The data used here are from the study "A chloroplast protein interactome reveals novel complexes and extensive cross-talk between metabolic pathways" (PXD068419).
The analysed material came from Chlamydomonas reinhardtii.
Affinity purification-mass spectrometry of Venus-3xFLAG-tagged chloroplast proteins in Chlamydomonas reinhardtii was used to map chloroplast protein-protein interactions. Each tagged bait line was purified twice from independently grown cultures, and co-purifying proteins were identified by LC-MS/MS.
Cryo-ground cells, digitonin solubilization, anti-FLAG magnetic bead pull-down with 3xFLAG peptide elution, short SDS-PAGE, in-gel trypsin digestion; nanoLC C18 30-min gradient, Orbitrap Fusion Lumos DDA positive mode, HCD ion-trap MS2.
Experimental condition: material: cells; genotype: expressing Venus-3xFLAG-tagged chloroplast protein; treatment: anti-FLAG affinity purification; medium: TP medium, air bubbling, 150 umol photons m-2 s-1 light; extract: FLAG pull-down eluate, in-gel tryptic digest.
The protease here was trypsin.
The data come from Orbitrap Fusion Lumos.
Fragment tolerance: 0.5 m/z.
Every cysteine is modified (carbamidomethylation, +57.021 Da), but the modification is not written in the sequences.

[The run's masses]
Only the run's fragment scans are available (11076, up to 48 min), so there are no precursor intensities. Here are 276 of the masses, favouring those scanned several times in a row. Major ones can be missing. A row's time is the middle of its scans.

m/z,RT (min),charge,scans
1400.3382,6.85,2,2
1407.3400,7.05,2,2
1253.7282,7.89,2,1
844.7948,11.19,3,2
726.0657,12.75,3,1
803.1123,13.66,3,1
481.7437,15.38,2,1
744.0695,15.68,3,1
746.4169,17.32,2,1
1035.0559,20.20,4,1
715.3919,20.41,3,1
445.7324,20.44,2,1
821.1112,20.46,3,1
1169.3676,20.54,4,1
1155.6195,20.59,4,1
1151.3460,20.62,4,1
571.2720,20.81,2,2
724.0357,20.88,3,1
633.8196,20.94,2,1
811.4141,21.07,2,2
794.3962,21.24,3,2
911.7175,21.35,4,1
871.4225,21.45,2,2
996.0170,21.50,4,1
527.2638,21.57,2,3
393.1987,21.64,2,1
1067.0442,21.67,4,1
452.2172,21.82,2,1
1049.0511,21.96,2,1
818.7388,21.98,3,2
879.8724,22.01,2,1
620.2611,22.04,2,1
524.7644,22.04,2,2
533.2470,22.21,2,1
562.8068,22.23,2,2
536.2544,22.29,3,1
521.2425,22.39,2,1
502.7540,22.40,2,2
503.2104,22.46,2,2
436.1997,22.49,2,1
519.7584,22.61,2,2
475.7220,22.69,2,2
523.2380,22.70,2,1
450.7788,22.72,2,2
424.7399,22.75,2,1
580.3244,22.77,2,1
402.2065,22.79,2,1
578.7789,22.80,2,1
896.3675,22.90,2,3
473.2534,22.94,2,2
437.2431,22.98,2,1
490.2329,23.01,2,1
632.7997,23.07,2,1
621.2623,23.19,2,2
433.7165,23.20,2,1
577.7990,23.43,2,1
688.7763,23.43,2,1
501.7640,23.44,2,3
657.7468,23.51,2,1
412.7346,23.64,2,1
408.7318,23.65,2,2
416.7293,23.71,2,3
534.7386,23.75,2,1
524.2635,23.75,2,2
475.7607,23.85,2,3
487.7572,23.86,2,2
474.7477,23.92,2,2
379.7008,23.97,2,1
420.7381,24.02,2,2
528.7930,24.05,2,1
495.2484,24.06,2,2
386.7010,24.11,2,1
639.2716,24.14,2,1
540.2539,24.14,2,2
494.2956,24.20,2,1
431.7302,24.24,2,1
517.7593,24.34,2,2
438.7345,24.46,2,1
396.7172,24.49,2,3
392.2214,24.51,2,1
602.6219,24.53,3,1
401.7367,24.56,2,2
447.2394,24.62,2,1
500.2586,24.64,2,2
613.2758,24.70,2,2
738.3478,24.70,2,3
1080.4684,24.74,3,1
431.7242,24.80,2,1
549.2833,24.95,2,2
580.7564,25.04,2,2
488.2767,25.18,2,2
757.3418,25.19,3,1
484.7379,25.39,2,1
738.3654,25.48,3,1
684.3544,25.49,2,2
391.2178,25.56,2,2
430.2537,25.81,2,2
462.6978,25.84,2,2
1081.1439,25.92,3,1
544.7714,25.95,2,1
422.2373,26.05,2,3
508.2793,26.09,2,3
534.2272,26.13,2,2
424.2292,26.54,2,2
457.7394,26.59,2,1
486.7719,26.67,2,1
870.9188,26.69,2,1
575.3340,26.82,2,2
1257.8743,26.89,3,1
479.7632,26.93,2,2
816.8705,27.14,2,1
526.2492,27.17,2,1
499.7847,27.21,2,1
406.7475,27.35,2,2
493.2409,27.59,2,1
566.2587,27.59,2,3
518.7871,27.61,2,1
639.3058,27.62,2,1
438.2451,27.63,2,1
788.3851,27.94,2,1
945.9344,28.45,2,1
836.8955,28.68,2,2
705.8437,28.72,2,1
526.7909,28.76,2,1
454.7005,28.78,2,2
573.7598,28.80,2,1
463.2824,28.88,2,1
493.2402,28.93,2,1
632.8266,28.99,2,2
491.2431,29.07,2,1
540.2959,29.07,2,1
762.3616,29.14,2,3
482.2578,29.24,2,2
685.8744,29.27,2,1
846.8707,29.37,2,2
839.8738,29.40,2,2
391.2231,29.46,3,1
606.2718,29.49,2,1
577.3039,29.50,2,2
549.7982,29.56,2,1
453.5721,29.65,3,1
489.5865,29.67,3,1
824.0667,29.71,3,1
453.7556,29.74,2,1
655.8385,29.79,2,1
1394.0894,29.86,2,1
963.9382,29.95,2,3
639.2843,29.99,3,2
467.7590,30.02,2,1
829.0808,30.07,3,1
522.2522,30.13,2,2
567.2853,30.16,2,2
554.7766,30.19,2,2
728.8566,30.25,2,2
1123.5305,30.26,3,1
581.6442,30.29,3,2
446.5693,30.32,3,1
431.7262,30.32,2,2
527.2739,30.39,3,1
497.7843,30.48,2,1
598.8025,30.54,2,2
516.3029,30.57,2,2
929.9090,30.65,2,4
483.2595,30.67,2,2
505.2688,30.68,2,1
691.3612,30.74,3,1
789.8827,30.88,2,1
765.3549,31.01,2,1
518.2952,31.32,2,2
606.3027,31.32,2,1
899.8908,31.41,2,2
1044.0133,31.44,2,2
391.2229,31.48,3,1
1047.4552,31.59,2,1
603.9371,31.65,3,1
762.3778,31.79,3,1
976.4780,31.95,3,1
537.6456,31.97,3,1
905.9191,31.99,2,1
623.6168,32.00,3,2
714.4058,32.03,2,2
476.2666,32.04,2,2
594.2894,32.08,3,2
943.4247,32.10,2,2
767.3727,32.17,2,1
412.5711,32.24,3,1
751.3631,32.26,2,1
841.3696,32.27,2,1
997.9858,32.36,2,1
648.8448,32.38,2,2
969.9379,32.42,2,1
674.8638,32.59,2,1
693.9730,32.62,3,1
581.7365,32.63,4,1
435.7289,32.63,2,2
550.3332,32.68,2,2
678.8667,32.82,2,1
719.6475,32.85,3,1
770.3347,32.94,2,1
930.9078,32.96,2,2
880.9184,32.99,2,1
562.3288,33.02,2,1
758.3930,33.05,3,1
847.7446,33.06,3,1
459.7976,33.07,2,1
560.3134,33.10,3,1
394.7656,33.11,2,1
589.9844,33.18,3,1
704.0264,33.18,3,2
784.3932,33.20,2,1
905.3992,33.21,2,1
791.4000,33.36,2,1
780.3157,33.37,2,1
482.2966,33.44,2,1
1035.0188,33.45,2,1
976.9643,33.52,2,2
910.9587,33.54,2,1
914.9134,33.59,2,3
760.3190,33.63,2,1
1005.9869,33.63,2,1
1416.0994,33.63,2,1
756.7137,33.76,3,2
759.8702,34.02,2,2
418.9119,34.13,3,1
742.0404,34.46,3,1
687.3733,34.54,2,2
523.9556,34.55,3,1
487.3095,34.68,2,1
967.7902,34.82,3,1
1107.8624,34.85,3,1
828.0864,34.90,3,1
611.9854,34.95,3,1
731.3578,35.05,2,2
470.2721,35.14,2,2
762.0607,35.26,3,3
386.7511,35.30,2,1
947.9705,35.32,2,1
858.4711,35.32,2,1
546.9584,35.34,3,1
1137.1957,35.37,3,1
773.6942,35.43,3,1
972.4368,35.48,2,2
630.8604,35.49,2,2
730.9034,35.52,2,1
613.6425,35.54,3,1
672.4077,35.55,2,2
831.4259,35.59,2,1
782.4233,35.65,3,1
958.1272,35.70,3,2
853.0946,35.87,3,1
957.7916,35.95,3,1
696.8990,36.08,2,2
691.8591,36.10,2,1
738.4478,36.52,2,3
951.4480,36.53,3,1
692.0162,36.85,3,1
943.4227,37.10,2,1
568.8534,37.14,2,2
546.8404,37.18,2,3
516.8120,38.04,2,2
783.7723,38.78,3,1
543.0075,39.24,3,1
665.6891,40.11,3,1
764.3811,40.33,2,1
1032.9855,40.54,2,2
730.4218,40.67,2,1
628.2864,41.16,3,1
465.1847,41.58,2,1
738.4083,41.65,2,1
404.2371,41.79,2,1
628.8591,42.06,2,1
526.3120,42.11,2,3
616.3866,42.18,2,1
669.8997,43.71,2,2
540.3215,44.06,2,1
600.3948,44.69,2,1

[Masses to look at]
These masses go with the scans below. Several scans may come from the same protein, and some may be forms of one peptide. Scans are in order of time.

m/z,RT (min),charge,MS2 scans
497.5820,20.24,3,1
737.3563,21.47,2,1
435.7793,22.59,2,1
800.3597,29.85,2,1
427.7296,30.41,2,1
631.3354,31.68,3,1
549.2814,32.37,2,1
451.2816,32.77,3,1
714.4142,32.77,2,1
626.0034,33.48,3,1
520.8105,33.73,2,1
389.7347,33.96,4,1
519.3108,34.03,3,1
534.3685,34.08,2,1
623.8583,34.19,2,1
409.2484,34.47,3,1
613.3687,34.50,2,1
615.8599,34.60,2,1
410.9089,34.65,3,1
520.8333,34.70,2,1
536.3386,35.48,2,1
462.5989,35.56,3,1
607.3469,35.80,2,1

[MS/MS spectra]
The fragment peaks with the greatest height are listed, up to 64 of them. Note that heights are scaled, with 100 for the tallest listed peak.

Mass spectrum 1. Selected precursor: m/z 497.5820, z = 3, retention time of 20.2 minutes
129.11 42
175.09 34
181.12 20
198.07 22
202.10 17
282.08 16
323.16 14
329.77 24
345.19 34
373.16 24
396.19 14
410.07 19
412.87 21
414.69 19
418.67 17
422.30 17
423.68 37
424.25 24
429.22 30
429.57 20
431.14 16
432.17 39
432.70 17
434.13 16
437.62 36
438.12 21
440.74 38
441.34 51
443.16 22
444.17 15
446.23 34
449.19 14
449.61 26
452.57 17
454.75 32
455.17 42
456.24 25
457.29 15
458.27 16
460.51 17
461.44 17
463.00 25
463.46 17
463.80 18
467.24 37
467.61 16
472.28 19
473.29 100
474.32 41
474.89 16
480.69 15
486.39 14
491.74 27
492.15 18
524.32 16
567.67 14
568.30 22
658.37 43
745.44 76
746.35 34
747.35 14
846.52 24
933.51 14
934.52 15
Potential peptides: {"QNNSNSTSGKQAVR": "99%"}
Matched peaks:
mz,ion
175.09,y1
329.77,y6++
345.19,y3
423.68,y8++
455.17,y13+++
467.24,y9++
473.29,y4
474.32,y4 isotope
491.74,prec-H2O+++
524.32,y10++
658.37,y6
745.44,y7
846.52,y8
933.51,y9

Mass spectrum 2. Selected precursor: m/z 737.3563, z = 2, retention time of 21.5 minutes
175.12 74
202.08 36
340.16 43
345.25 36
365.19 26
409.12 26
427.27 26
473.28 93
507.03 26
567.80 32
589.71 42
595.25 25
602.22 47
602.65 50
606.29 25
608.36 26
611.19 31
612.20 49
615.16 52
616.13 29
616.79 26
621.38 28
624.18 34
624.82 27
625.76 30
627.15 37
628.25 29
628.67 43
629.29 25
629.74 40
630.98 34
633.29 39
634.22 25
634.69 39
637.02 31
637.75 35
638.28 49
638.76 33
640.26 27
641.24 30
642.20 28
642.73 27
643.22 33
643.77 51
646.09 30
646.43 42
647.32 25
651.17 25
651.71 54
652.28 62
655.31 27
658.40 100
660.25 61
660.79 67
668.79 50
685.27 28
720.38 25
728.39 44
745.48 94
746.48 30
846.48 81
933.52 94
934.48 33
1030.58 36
Compared with scan 1, this peptide measures about 17.03 Da lighter. The peaks in common include scan 1's y1, y3, y4, y6, y7, y8 and y9.
Potential peptides: {"(pyro)-QNNSNSTSGKQAVR": "99%"}
Matched peaks:
mz,ion
175.12,y1
340.16,b3
345.25,y3
409.12,b4-H2O
427.27,b4
473.28,y4
567.80,y11++
611.19,b6-NH3
624.82,y12++
628.25,b6
658.40,y6
728.39,prec-H2O++
745.48,y7
746.48,y7 isotope
846.48,y8
933.52,y9
934.48,y9 isotope

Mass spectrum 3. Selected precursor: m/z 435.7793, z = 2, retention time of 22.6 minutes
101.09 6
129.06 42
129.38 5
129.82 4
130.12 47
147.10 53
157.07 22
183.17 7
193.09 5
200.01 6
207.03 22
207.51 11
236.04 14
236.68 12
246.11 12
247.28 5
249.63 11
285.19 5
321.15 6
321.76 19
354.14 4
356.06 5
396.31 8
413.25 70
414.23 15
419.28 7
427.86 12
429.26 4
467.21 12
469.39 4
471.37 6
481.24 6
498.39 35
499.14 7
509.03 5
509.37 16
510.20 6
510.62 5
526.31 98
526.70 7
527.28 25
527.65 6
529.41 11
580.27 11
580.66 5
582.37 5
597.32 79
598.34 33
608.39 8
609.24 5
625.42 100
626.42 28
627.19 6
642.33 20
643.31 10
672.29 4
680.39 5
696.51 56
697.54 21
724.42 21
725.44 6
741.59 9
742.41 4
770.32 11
Potential peptides: {"RQQLVVK": "95%"}
Matched peaks:
mz,ion
129.06,a1
130.12,y1-NH3
147.10,y1
246.11,y2
285.19,b2
396.31,b3-NH3
413.25,b3
414.23,b3 isotope
509.37,b4-NH3
510.20,b4-NH3 isotope
526.31,b4
608.39,b5-NH3
625.42,b5
626.42,b5 isotope
724.42,b6
725.44,b6 isotope

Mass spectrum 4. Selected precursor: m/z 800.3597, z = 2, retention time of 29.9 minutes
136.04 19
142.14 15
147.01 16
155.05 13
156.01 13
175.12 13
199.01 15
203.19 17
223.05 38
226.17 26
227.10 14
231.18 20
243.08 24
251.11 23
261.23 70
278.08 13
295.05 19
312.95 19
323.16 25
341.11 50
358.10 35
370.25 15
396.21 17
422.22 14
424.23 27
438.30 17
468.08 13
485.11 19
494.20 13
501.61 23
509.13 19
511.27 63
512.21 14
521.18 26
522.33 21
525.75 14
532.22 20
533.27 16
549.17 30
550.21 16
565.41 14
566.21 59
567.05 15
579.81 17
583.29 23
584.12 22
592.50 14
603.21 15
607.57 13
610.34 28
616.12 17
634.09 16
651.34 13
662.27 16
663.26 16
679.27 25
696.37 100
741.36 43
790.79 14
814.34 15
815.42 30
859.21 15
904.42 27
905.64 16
Potential peptides: {"(pyro)-QDNQNLYMVSYNK": "99%"}
Matched peaks:
mz,ion
136.04,imm(Y)
147.01,y1
199.01,a2
227.10,b2
261.23,y2
323.16,b3-H2O
341.11,b3
424.23,y3
494.20,y4-NH3
511.27,y4
512.21,y4 isotope
566.21,b5-NH3 or y9++
583.29,b5
610.34,y5
679.27,b6-NH3
696.37,b6
741.36,y6
904.42,y7

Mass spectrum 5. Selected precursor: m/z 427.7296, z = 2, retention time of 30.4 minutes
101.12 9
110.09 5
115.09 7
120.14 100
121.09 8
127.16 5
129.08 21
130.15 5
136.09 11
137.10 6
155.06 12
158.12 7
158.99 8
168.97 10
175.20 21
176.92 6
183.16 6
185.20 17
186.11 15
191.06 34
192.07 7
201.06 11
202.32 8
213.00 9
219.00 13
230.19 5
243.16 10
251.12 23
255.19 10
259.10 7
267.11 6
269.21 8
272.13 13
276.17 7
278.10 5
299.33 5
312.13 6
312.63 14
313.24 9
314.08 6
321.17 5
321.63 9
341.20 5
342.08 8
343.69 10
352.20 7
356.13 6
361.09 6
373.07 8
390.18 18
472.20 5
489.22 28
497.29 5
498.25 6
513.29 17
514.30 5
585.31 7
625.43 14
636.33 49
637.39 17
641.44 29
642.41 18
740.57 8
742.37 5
Potential peptides: {"AFFVNTR": "98%"}
Matched peaks:
mz,ion
120.14,imm(F)
158.12,y1-NH3
175.20,y1
191.06,a2
201.06,b2-H2O
219.00,b2
259.10,y2-NH3
276.17,y2
390.18,y3
472.20,y4-NH3
489.22,y4
636.33,y5
637.39,y5 isotope

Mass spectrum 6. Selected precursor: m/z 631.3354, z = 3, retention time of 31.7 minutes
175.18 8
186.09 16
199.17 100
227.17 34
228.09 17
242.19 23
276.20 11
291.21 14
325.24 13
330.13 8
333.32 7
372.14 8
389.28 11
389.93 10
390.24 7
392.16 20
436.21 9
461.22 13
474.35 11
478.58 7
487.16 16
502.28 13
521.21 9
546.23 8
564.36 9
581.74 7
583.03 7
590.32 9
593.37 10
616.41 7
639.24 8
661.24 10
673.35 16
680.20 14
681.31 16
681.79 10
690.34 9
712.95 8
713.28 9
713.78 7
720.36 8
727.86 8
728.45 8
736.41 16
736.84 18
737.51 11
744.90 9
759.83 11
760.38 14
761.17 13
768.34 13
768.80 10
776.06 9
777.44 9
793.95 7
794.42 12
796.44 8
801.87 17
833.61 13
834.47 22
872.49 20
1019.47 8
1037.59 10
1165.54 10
Potential peptides: {"LLIQM(ox)LKQNNSNSTSGK": "99%"}
Matched peaks:
mz,ion
186.09,y2-H2O
199.17,a2
227.17,b2
291.21,y3
392.16,y4
461.22,y5-H2O
583.03,y11++
593.37,y6
639.24,y12++
680.20,y7
712.95,y13++
728.45,b6
794.42,y8
801.87,b14++
833.61,y15++
1019.47,y10-NH3

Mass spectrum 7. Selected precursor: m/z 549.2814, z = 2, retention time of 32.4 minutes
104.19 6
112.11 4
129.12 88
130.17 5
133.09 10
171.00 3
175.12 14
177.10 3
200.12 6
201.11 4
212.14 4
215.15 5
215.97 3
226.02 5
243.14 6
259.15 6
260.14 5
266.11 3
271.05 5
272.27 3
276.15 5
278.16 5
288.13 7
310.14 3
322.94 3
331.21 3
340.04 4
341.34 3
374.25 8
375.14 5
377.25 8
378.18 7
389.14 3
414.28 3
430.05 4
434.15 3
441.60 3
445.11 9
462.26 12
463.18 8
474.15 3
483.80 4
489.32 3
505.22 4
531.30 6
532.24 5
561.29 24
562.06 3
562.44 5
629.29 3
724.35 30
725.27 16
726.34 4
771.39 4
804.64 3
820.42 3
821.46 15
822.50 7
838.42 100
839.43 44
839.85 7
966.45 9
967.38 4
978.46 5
Potential peptides: {"MKNYVWTR": "99%"}
Matched peaks:
mz,ion
175.12,y1
243.14,b2-NH3
259.15,y2-NH3
276.15,y2
374.25,b3
462.26,y3
483.80,y7++
561.29,y4
724.35,y5
725.27,y5 isotope
820.42,y6-H2O
821.46,y6-NH3
838.42,y6
839.43,y6 isotope
966.45,y7
967.38,y7 isotope

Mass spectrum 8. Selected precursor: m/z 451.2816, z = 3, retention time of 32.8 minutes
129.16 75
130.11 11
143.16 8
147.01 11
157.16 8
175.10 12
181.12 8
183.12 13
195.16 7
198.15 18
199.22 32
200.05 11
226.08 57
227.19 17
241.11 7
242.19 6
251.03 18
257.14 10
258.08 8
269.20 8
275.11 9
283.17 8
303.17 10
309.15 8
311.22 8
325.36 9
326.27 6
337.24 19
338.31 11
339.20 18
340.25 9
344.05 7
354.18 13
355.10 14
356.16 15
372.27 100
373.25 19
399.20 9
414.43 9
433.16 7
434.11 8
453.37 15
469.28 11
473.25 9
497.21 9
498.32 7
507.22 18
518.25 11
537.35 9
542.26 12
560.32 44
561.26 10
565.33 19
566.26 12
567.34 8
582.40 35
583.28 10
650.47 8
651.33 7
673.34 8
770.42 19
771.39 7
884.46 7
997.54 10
Potential peptides: {"IIKLNPLSTPQK": "99%"}
Matched peaks:
mz,ion
129.16,y1-H2O
147.01,y1
199.22,a2
257.14,y2-H2O
275.11,y2
337.24,y6++ or b3-H2O
354.18,y3-H2O
372.27,y3
373.25,y3 isotope
473.25,y4
542.26,y5-H2O
560.32,y5
561.26,y5 isotope
565.33,b5-NH3
582.40,b5
583.28,b5 isotope
673.34,y6
770.42,y7
771.39,y7 isotope
884.46,y8
997.54,y9

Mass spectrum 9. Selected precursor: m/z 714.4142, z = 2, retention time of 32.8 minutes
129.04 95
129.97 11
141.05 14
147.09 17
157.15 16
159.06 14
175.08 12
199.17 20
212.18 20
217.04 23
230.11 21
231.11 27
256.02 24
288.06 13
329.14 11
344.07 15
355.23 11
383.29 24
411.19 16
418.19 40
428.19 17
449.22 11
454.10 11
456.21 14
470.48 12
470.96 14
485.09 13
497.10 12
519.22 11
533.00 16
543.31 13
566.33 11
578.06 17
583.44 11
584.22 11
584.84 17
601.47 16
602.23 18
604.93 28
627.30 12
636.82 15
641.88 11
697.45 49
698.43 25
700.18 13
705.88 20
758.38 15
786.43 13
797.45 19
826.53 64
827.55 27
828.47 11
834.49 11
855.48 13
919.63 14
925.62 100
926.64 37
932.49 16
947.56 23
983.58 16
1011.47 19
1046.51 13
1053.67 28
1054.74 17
Potential peptides: {"GTDTKVEARPLIK": "99%"}
Matched peaks:
mz,ion
129.04,y1-H2O
141.05,b2-H2O
147.09,y1
159.06,b2
256.02,b3-H2O
355.23,y3-H2O
470.48,y4
578.06,y10++
584.22,b6-H2O
602.23,b6
697.45,y6
698.43,y6 isotope
826.53,y7
827.55,y7 isotope
925.62,y8
926.64,y8 isotope
1053.67,y9
1054.74,y9 isotope

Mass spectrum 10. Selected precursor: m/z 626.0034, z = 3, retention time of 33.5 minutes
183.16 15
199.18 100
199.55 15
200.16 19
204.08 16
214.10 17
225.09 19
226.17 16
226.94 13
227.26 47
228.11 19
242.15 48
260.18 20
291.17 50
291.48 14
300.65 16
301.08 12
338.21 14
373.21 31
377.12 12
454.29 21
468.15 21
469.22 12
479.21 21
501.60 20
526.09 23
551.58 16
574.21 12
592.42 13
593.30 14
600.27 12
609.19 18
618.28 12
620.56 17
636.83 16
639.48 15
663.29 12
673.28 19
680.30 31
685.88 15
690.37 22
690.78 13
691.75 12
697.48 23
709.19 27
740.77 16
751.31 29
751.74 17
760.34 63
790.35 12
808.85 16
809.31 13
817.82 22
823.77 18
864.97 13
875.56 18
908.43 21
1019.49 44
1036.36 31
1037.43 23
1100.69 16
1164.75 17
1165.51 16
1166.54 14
Compared with scan 6, the neutral mass is about 16.00 Da lighter. Recurring here: that scan's b2, y3, y6, y7 and y12++.
Potential peptides: {"LLIQMLKQNNSNSTSGK": "99%"}
Matched peaks:
mz,ion
199.18,a2
204.08,y2
227.26,b2
291.17,y3
479.21,y5
593.30,y6
639.48,y12++
663.29,y7-NH3
680.30,y7
690.37,b12-H2O++
908.43,y9
1036.36,y10
1037.43,y10 isotope

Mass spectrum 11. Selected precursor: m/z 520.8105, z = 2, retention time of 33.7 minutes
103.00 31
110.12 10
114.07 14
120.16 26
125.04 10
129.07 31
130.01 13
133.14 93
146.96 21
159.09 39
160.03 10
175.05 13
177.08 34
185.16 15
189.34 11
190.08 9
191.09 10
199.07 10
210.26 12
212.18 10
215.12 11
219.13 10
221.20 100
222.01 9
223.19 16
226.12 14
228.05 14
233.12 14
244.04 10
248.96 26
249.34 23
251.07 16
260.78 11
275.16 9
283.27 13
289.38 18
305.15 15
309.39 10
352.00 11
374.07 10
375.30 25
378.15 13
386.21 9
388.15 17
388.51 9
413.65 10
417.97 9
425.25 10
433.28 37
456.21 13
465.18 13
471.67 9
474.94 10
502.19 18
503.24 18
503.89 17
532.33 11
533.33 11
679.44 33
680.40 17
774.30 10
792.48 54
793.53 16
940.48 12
Potential peptides: {"TFLFVGTKK": "99%"}
Matched peaks:
mz,ion
120.16,imm(F)
129.07,y1-H2O
146.96,y1
221.20,a2
248.96,b2
275.16,y2
433.28,y4
532.33,y5
679.44,y6
680.40,y6 isotope
792.48,y7
793.53,y7 isotope

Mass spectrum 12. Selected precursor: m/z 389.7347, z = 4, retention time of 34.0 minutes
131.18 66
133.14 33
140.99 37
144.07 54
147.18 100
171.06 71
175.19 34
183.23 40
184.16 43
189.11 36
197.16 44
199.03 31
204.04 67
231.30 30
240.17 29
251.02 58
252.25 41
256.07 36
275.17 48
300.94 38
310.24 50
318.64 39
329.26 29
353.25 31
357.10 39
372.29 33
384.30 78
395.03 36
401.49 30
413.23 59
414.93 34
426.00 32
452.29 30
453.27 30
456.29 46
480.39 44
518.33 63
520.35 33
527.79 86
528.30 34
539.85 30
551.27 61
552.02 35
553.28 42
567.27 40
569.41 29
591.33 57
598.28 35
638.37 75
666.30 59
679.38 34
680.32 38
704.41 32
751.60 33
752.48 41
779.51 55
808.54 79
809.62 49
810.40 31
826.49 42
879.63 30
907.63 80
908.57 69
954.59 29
Compared with scan 9, the neutral mass is about 128.10 Da heavier. Shared peaks include scan 9's y1. Shifted by that mass: that scan's y4 to 598.28 (y5 here), y7 to 954.59 (y8 here).
Potential peptides: {"GTDTKVEARPLIKK": "99%"}
Matched peaks:
mz,ion
131.18,a2
147.18,y1
275.17,y2
401.49,b8++
413.23,y7++
528.30,b10++
591.33,y10++
598.28,y5
954.59,y8

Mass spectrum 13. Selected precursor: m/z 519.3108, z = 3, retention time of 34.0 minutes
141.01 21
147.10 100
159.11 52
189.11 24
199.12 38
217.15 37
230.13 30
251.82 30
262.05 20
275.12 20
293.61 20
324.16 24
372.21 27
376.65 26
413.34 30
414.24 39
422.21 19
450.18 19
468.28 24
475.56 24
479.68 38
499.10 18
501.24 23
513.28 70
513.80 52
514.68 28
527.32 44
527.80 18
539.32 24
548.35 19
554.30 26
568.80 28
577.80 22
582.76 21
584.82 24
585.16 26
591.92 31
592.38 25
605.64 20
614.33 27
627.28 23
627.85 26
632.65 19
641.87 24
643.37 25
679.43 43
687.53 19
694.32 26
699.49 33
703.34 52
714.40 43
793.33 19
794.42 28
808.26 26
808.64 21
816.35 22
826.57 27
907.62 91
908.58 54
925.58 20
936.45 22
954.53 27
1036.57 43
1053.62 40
Same neutral mass as scan 12, at another charge and at about the same time. The peaks in common include scan 12's y1, y2, y7++ and y8.
Potential peptides: {"GTDTKVEARPLIKK": "99%"}
Matched peaks:
mz,ion
141.01,b2-H2O
147.10,y1
159.11,b2
275.12,y2
413.34,y7++
479.68,b9++
501.24,y4
513.28,prec-H2O+++
527.32,y9++
584.82,b11++
699.49,y12++
954.53,y8
1053.62,y9

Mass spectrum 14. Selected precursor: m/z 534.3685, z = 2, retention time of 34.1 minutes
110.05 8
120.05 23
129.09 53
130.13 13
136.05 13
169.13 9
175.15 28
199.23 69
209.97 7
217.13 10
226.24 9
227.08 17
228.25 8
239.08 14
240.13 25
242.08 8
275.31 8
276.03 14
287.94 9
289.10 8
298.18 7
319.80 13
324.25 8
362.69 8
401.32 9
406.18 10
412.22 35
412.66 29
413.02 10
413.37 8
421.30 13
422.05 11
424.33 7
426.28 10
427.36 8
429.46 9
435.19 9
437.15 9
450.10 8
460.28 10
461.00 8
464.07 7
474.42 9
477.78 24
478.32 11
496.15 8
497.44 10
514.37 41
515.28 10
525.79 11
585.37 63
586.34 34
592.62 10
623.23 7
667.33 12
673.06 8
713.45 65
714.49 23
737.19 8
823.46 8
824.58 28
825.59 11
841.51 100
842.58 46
Potential peptides: {"LIQKALLLR": "99%"}
Matched peaks:
mz,ion
175.15,y1
199.23,a2
227.08,b2
401.32,y3
421.30,y7++
477.78,y8++
514.37,y4
515.28,y4 isotope
585.37,y5
667.33,b6
713.45,y6
714.49,y6 isotope
841.51,y7
842.58,y7 isotope

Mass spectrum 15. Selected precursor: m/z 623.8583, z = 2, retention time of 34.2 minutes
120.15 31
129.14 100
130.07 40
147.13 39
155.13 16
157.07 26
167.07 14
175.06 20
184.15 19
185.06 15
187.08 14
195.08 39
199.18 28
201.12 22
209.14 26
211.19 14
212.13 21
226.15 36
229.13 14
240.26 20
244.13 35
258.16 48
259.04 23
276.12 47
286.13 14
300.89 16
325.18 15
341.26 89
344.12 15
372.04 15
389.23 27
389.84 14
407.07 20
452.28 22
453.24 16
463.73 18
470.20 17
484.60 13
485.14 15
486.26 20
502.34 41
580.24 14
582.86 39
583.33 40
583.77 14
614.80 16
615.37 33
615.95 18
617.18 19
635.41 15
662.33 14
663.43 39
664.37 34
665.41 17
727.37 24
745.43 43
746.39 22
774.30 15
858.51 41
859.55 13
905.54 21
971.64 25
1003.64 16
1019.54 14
Potential peptides: {"QM(ox)IIKDILEK": "99%"}
Matched peaks:
mz,ion
129.14,y1-H2O
147.13,y1
258.16,b2-H2O or y2-H2O
276.12,b2 or y2
389.23,b3 or y3
486.26,y8++ or b8++
502.34,y4
614.80,prec-H2O++
727.37,b6-H2O
745.43,y6
746.39,y6 isotope
858.51,y7
859.55,y7 isotope
971.64,y8

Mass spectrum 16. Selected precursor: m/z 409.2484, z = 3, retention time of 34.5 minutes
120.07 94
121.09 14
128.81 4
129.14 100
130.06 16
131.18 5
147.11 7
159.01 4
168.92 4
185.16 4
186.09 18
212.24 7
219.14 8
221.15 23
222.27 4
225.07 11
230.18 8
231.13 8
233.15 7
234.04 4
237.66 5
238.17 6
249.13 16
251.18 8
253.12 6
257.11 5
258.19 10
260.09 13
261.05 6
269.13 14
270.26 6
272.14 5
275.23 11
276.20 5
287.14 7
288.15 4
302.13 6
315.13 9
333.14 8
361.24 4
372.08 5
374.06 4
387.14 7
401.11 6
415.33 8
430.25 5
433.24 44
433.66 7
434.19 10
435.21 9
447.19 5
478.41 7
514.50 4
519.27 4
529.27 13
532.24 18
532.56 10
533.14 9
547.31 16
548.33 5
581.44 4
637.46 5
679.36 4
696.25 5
Against scan 11, this peptide measures about 185.12 Da heavier. Recurring here: that scan's y1, y2, y4, y5 and y6.
Potential peptides: {"GKTFLFVGTKK": "99%"}
Matched peaks:
mz,ion
120.07,imm(F)
129.14,y1-H2O
147.11,y1
186.09,b2
269.13,b3-H2O
275.23,y2
287.14,b3
415.33,y4-H2O
433.24,y4
529.27,b5-H2O
532.24,y5
547.31,b5
548.33,b5 isotope
679.36,y6

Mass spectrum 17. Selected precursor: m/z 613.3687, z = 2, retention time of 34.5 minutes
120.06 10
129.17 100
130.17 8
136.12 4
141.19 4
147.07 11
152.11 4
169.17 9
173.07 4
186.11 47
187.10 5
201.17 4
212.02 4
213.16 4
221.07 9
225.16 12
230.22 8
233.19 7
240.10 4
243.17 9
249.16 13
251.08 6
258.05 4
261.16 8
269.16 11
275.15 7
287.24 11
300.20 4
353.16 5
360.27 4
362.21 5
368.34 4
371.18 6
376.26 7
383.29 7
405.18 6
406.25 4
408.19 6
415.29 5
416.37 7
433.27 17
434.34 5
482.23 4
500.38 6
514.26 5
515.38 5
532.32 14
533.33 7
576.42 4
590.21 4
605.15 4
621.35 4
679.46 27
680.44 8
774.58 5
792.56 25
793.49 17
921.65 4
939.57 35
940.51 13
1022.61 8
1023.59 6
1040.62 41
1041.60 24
The same neutral mass as scan 16, at another charge and at about the same time. Recurring here: scan 16's b2, b3, y1, y2, y4, y5 and y6.
Potential peptides: {"GKTFLFVGTKK": "99%"}
Matched peaks:
mz,ion
120.06,imm(F)
129.17,y1-H2O
147.07,y1
169.17,b2-NH3
186.11,b2
269.16,b3-H2O
275.15,y2
287.24,b3
376.26,y3
415.29,y4-H2O
433.27,y4
514.26,y5-H2O
532.32,y5
679.46,y6
680.44,y6 isotope
774.58,y7-H2O
792.56,y7
793.49,b7
921.65,y8-H2O
939.57,y8
940.51,y8 isotope
1022.61,y9-H2O
1040.62,y9
1041.60,y9 isotope

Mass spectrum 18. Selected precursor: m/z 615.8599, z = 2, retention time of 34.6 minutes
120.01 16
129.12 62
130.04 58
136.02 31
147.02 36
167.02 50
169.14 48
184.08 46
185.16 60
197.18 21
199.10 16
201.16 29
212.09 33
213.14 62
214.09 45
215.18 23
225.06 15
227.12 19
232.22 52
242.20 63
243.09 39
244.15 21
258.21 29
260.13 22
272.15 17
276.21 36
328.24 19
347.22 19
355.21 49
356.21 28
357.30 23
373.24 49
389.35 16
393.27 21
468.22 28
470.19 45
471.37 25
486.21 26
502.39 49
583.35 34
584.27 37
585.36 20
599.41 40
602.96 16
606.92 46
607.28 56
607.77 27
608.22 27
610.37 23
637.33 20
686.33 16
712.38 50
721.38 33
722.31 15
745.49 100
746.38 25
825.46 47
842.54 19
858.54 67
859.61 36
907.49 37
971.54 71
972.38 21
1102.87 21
Compared with scan 15, the neutral mass is about 16.00 Da lighter. Shared peaks include that scan's y1, y4, y6, y7 and y8.
Potential peptides: {"QMIIKDILEK": "99%"}
Matched peaks:
mz,ion
129.12,y1-H2O
147.02,y1
232.22,a2
242.20,b2-H2O
258.21,y2-H2O
260.13,b2
276.21,y2
355.21,b3-H2O
373.24,b3
389.35,y3
468.22,b4-H2O
486.21,b4
502.39,y4
607.28,prec-H2O++
745.49,y6
746.38,y6 isotope
842.54,b7
858.54,y7
859.61,y7 isotope
971.54,y8
972.38,y8 isotope

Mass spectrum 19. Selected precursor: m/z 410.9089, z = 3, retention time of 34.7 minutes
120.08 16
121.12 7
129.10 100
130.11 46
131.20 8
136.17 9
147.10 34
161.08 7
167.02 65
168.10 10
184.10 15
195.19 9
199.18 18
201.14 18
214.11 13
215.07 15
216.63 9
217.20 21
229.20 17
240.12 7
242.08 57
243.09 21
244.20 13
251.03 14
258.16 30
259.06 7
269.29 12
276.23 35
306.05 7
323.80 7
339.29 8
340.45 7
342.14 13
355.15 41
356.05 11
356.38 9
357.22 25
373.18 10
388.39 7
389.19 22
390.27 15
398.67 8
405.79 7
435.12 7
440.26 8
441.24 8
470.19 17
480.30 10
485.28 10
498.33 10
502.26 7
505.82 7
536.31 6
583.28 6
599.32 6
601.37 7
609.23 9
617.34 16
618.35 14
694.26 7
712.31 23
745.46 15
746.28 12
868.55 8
The same neutral mass as scan 18, in a different charge state and at about the same time. The peaks in common include that scan's y1, y2, y3, y4 and y6.
Potential peptides: {"QMIIKDILEK": "99%"}
Matched peaks:
mz,ion
129.10,y1-H2O
147.10,y1
195.19,y3++
242.08,b2-H2O
258.16,y2-H2O
276.23,y2
355.15,b3-H2O
356.05,b3-H2O isotope
373.18,b3 or y6++
389.19,y3
485.28,y4-NH3
502.26,y4
599.32,y5-H2O
617.34,y5
745.46,y6

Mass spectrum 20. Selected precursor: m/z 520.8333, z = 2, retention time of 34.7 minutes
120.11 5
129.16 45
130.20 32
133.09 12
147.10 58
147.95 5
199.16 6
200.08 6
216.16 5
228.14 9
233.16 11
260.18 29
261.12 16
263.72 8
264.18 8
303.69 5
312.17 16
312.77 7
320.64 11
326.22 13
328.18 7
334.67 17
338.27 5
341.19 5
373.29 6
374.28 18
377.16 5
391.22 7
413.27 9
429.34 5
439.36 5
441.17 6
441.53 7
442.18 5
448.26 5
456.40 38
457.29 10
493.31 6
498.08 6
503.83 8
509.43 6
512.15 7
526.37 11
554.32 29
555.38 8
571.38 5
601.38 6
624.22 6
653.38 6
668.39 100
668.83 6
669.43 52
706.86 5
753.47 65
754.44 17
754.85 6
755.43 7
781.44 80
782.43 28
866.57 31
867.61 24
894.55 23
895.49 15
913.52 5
Potential peptides: {"GRNLINLLK": "95%"}
Matched peaks:
mz,ion
129.16,y1-H2O
147.10,y1
260.18,y2
328.18,b3
334.67,b6++
373.29,y3
413.27,a4
441.17,b4
526.37,a5
554.32,b5
555.38,b5 isotope
668.39,b6
781.44,b7
782.43,b7 isotope
894.55,b8
895.49,b8 isotope

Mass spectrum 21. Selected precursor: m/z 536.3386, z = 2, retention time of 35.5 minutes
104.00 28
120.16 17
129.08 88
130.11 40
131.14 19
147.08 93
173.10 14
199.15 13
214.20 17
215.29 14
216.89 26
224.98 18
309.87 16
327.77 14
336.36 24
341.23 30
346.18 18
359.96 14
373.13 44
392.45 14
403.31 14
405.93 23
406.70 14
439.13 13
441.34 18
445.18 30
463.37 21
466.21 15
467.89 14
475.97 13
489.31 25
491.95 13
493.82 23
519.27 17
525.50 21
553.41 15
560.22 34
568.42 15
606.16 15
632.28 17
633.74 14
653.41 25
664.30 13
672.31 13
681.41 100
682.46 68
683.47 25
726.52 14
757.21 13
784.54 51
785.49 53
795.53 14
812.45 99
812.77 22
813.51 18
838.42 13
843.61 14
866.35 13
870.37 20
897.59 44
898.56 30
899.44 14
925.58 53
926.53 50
Potential peptides: {"GRLLIQMLK": "98%"}
Matched peaks:
mz,ion
104.00,imm(M)
129.08,y1-H2O
147.08,y1
214.20,b2
341.23,b6++
373.13,y6++ or y3-H2O
519.27,y4
553.41,b5
632.28,y5
653.41,a6
681.41,b6
812.45,b7
925.58,b8

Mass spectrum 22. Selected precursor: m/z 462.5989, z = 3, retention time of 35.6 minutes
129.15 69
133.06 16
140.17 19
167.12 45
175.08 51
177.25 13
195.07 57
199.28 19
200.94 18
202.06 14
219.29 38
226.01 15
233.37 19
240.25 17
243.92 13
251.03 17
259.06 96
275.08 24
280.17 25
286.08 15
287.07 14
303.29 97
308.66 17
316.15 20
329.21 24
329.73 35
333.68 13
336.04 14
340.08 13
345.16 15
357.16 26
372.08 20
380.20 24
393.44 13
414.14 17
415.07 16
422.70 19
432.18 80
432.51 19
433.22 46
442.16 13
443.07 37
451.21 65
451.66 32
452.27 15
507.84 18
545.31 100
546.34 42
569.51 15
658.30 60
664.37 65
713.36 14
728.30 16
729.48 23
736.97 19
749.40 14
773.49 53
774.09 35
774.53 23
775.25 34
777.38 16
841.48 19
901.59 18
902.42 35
Potential peptides: {"(pyro)-QM(ox)IIKDILEKR": "99%"}
Matched peaks:
mz,ion
175.08,y1
259.06,b2
303.29,y2
329.73,y5++
372.08,b3
432.18,y3
451.21,y7++
507.84,y8++
545.31,y4
546.34,y4 isotope
658.30,y5
728.30,b6
773.49,y6
841.48,b7
901.59,y7

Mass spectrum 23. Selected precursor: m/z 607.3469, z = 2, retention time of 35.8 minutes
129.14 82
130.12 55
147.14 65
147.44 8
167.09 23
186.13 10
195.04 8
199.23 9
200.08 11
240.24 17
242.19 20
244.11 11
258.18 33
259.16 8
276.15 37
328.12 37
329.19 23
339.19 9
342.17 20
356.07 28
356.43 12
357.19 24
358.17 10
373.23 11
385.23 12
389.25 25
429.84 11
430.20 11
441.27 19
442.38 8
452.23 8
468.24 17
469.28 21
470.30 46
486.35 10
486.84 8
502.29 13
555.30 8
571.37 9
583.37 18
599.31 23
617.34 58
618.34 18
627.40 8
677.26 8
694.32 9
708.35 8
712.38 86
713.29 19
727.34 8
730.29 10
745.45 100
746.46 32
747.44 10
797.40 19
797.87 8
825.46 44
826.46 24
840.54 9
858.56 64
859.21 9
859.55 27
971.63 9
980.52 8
Against scan 19, the neutral mass is about 17.03 Da lighter. The peaks in common include that scan's y1, y2, y3, y4, y5 and y6.
Potential peptides: {"(pyro)-QMIIKDILEK": "99%"}
Matched peaks:
mz,ion
129.14,y1-H2O
147.14,y1
258.18,y2-H2O
276.15,y2
328.12,a3
339.19,b3-NH3
356.07,b3
373.23,y6++
389.25,y3
429.84,y7++
441.27,a4
452.23,b4-NH3
469.28,b4
486.35,y8++
502.29,y4
617.34,y5
618.34,y5 isotope
694.32,b6-H2O
712.38,b6
713.29,b6 isotope
745.45,y6
746.46,y6 isotope
825.46,b7
826.46,b7 isotope
840.54,y7-H2O
858.56,y7
971.63,y8

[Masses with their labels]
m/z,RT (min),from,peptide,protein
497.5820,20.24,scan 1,QNNSNSTSGKQAVR,rps2
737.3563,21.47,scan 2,(pyro)-QNNSNSTSGKQAVR,rps2
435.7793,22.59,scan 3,RQQLVVK,rps2
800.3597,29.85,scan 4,(pyro)-QDNQNLYMVSYNK,rps2
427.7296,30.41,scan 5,AFFVNTR,rps2
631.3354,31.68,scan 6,LLIQM(ox)LKQNNSNSTSGK,rps2
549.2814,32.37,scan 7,MKNYVWTR,rps2
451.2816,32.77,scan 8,IIKLNPLSTPQK,rps2
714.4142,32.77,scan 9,GTDTKVEARPLIK,rps2
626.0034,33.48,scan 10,LLIQMLKQNNSNSTSGK,rps2
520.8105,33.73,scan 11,TFLFVGTKK,rps2
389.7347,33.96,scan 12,GTDTKVEARPLIKK,rps2
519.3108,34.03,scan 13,GTDTKVEARPLIKK,rps2
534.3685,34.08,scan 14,LIQKALLLR,rps2
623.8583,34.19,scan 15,QM(ox)IIKDILEK,rps2
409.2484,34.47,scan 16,GKTFLFVGTKK,rps2
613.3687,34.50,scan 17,GKTFLFVGTKK,rps2
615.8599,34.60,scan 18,QMIIKDILEK,rps2
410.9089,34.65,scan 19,QMIIKDILEK,rps2
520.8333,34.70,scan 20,GRNLINLLK,rps2
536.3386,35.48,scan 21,GRLLIQMLK,rps2
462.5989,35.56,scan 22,(pyro)-QM(ox)IIKDILEKR,rps2
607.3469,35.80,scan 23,(pyro)-QMIIKDILEK,rps2

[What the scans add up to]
- Scans 1, 2, 3, 4, 5, 6, 7, 8, 9, 10, 11, 12, 13, 14, 15, 16, 17, 18, 19, 20, 21, 22 and 23: 16 peptides of Small ribosomal subunit protein uS2c (rps2, A0A218N8X3). These scans cover residues 296-307, 336-343, 346-368, 387-397, 413-419, 446-456, 463-471, 481-503, 531-537 and 595-607 of its 910 residues.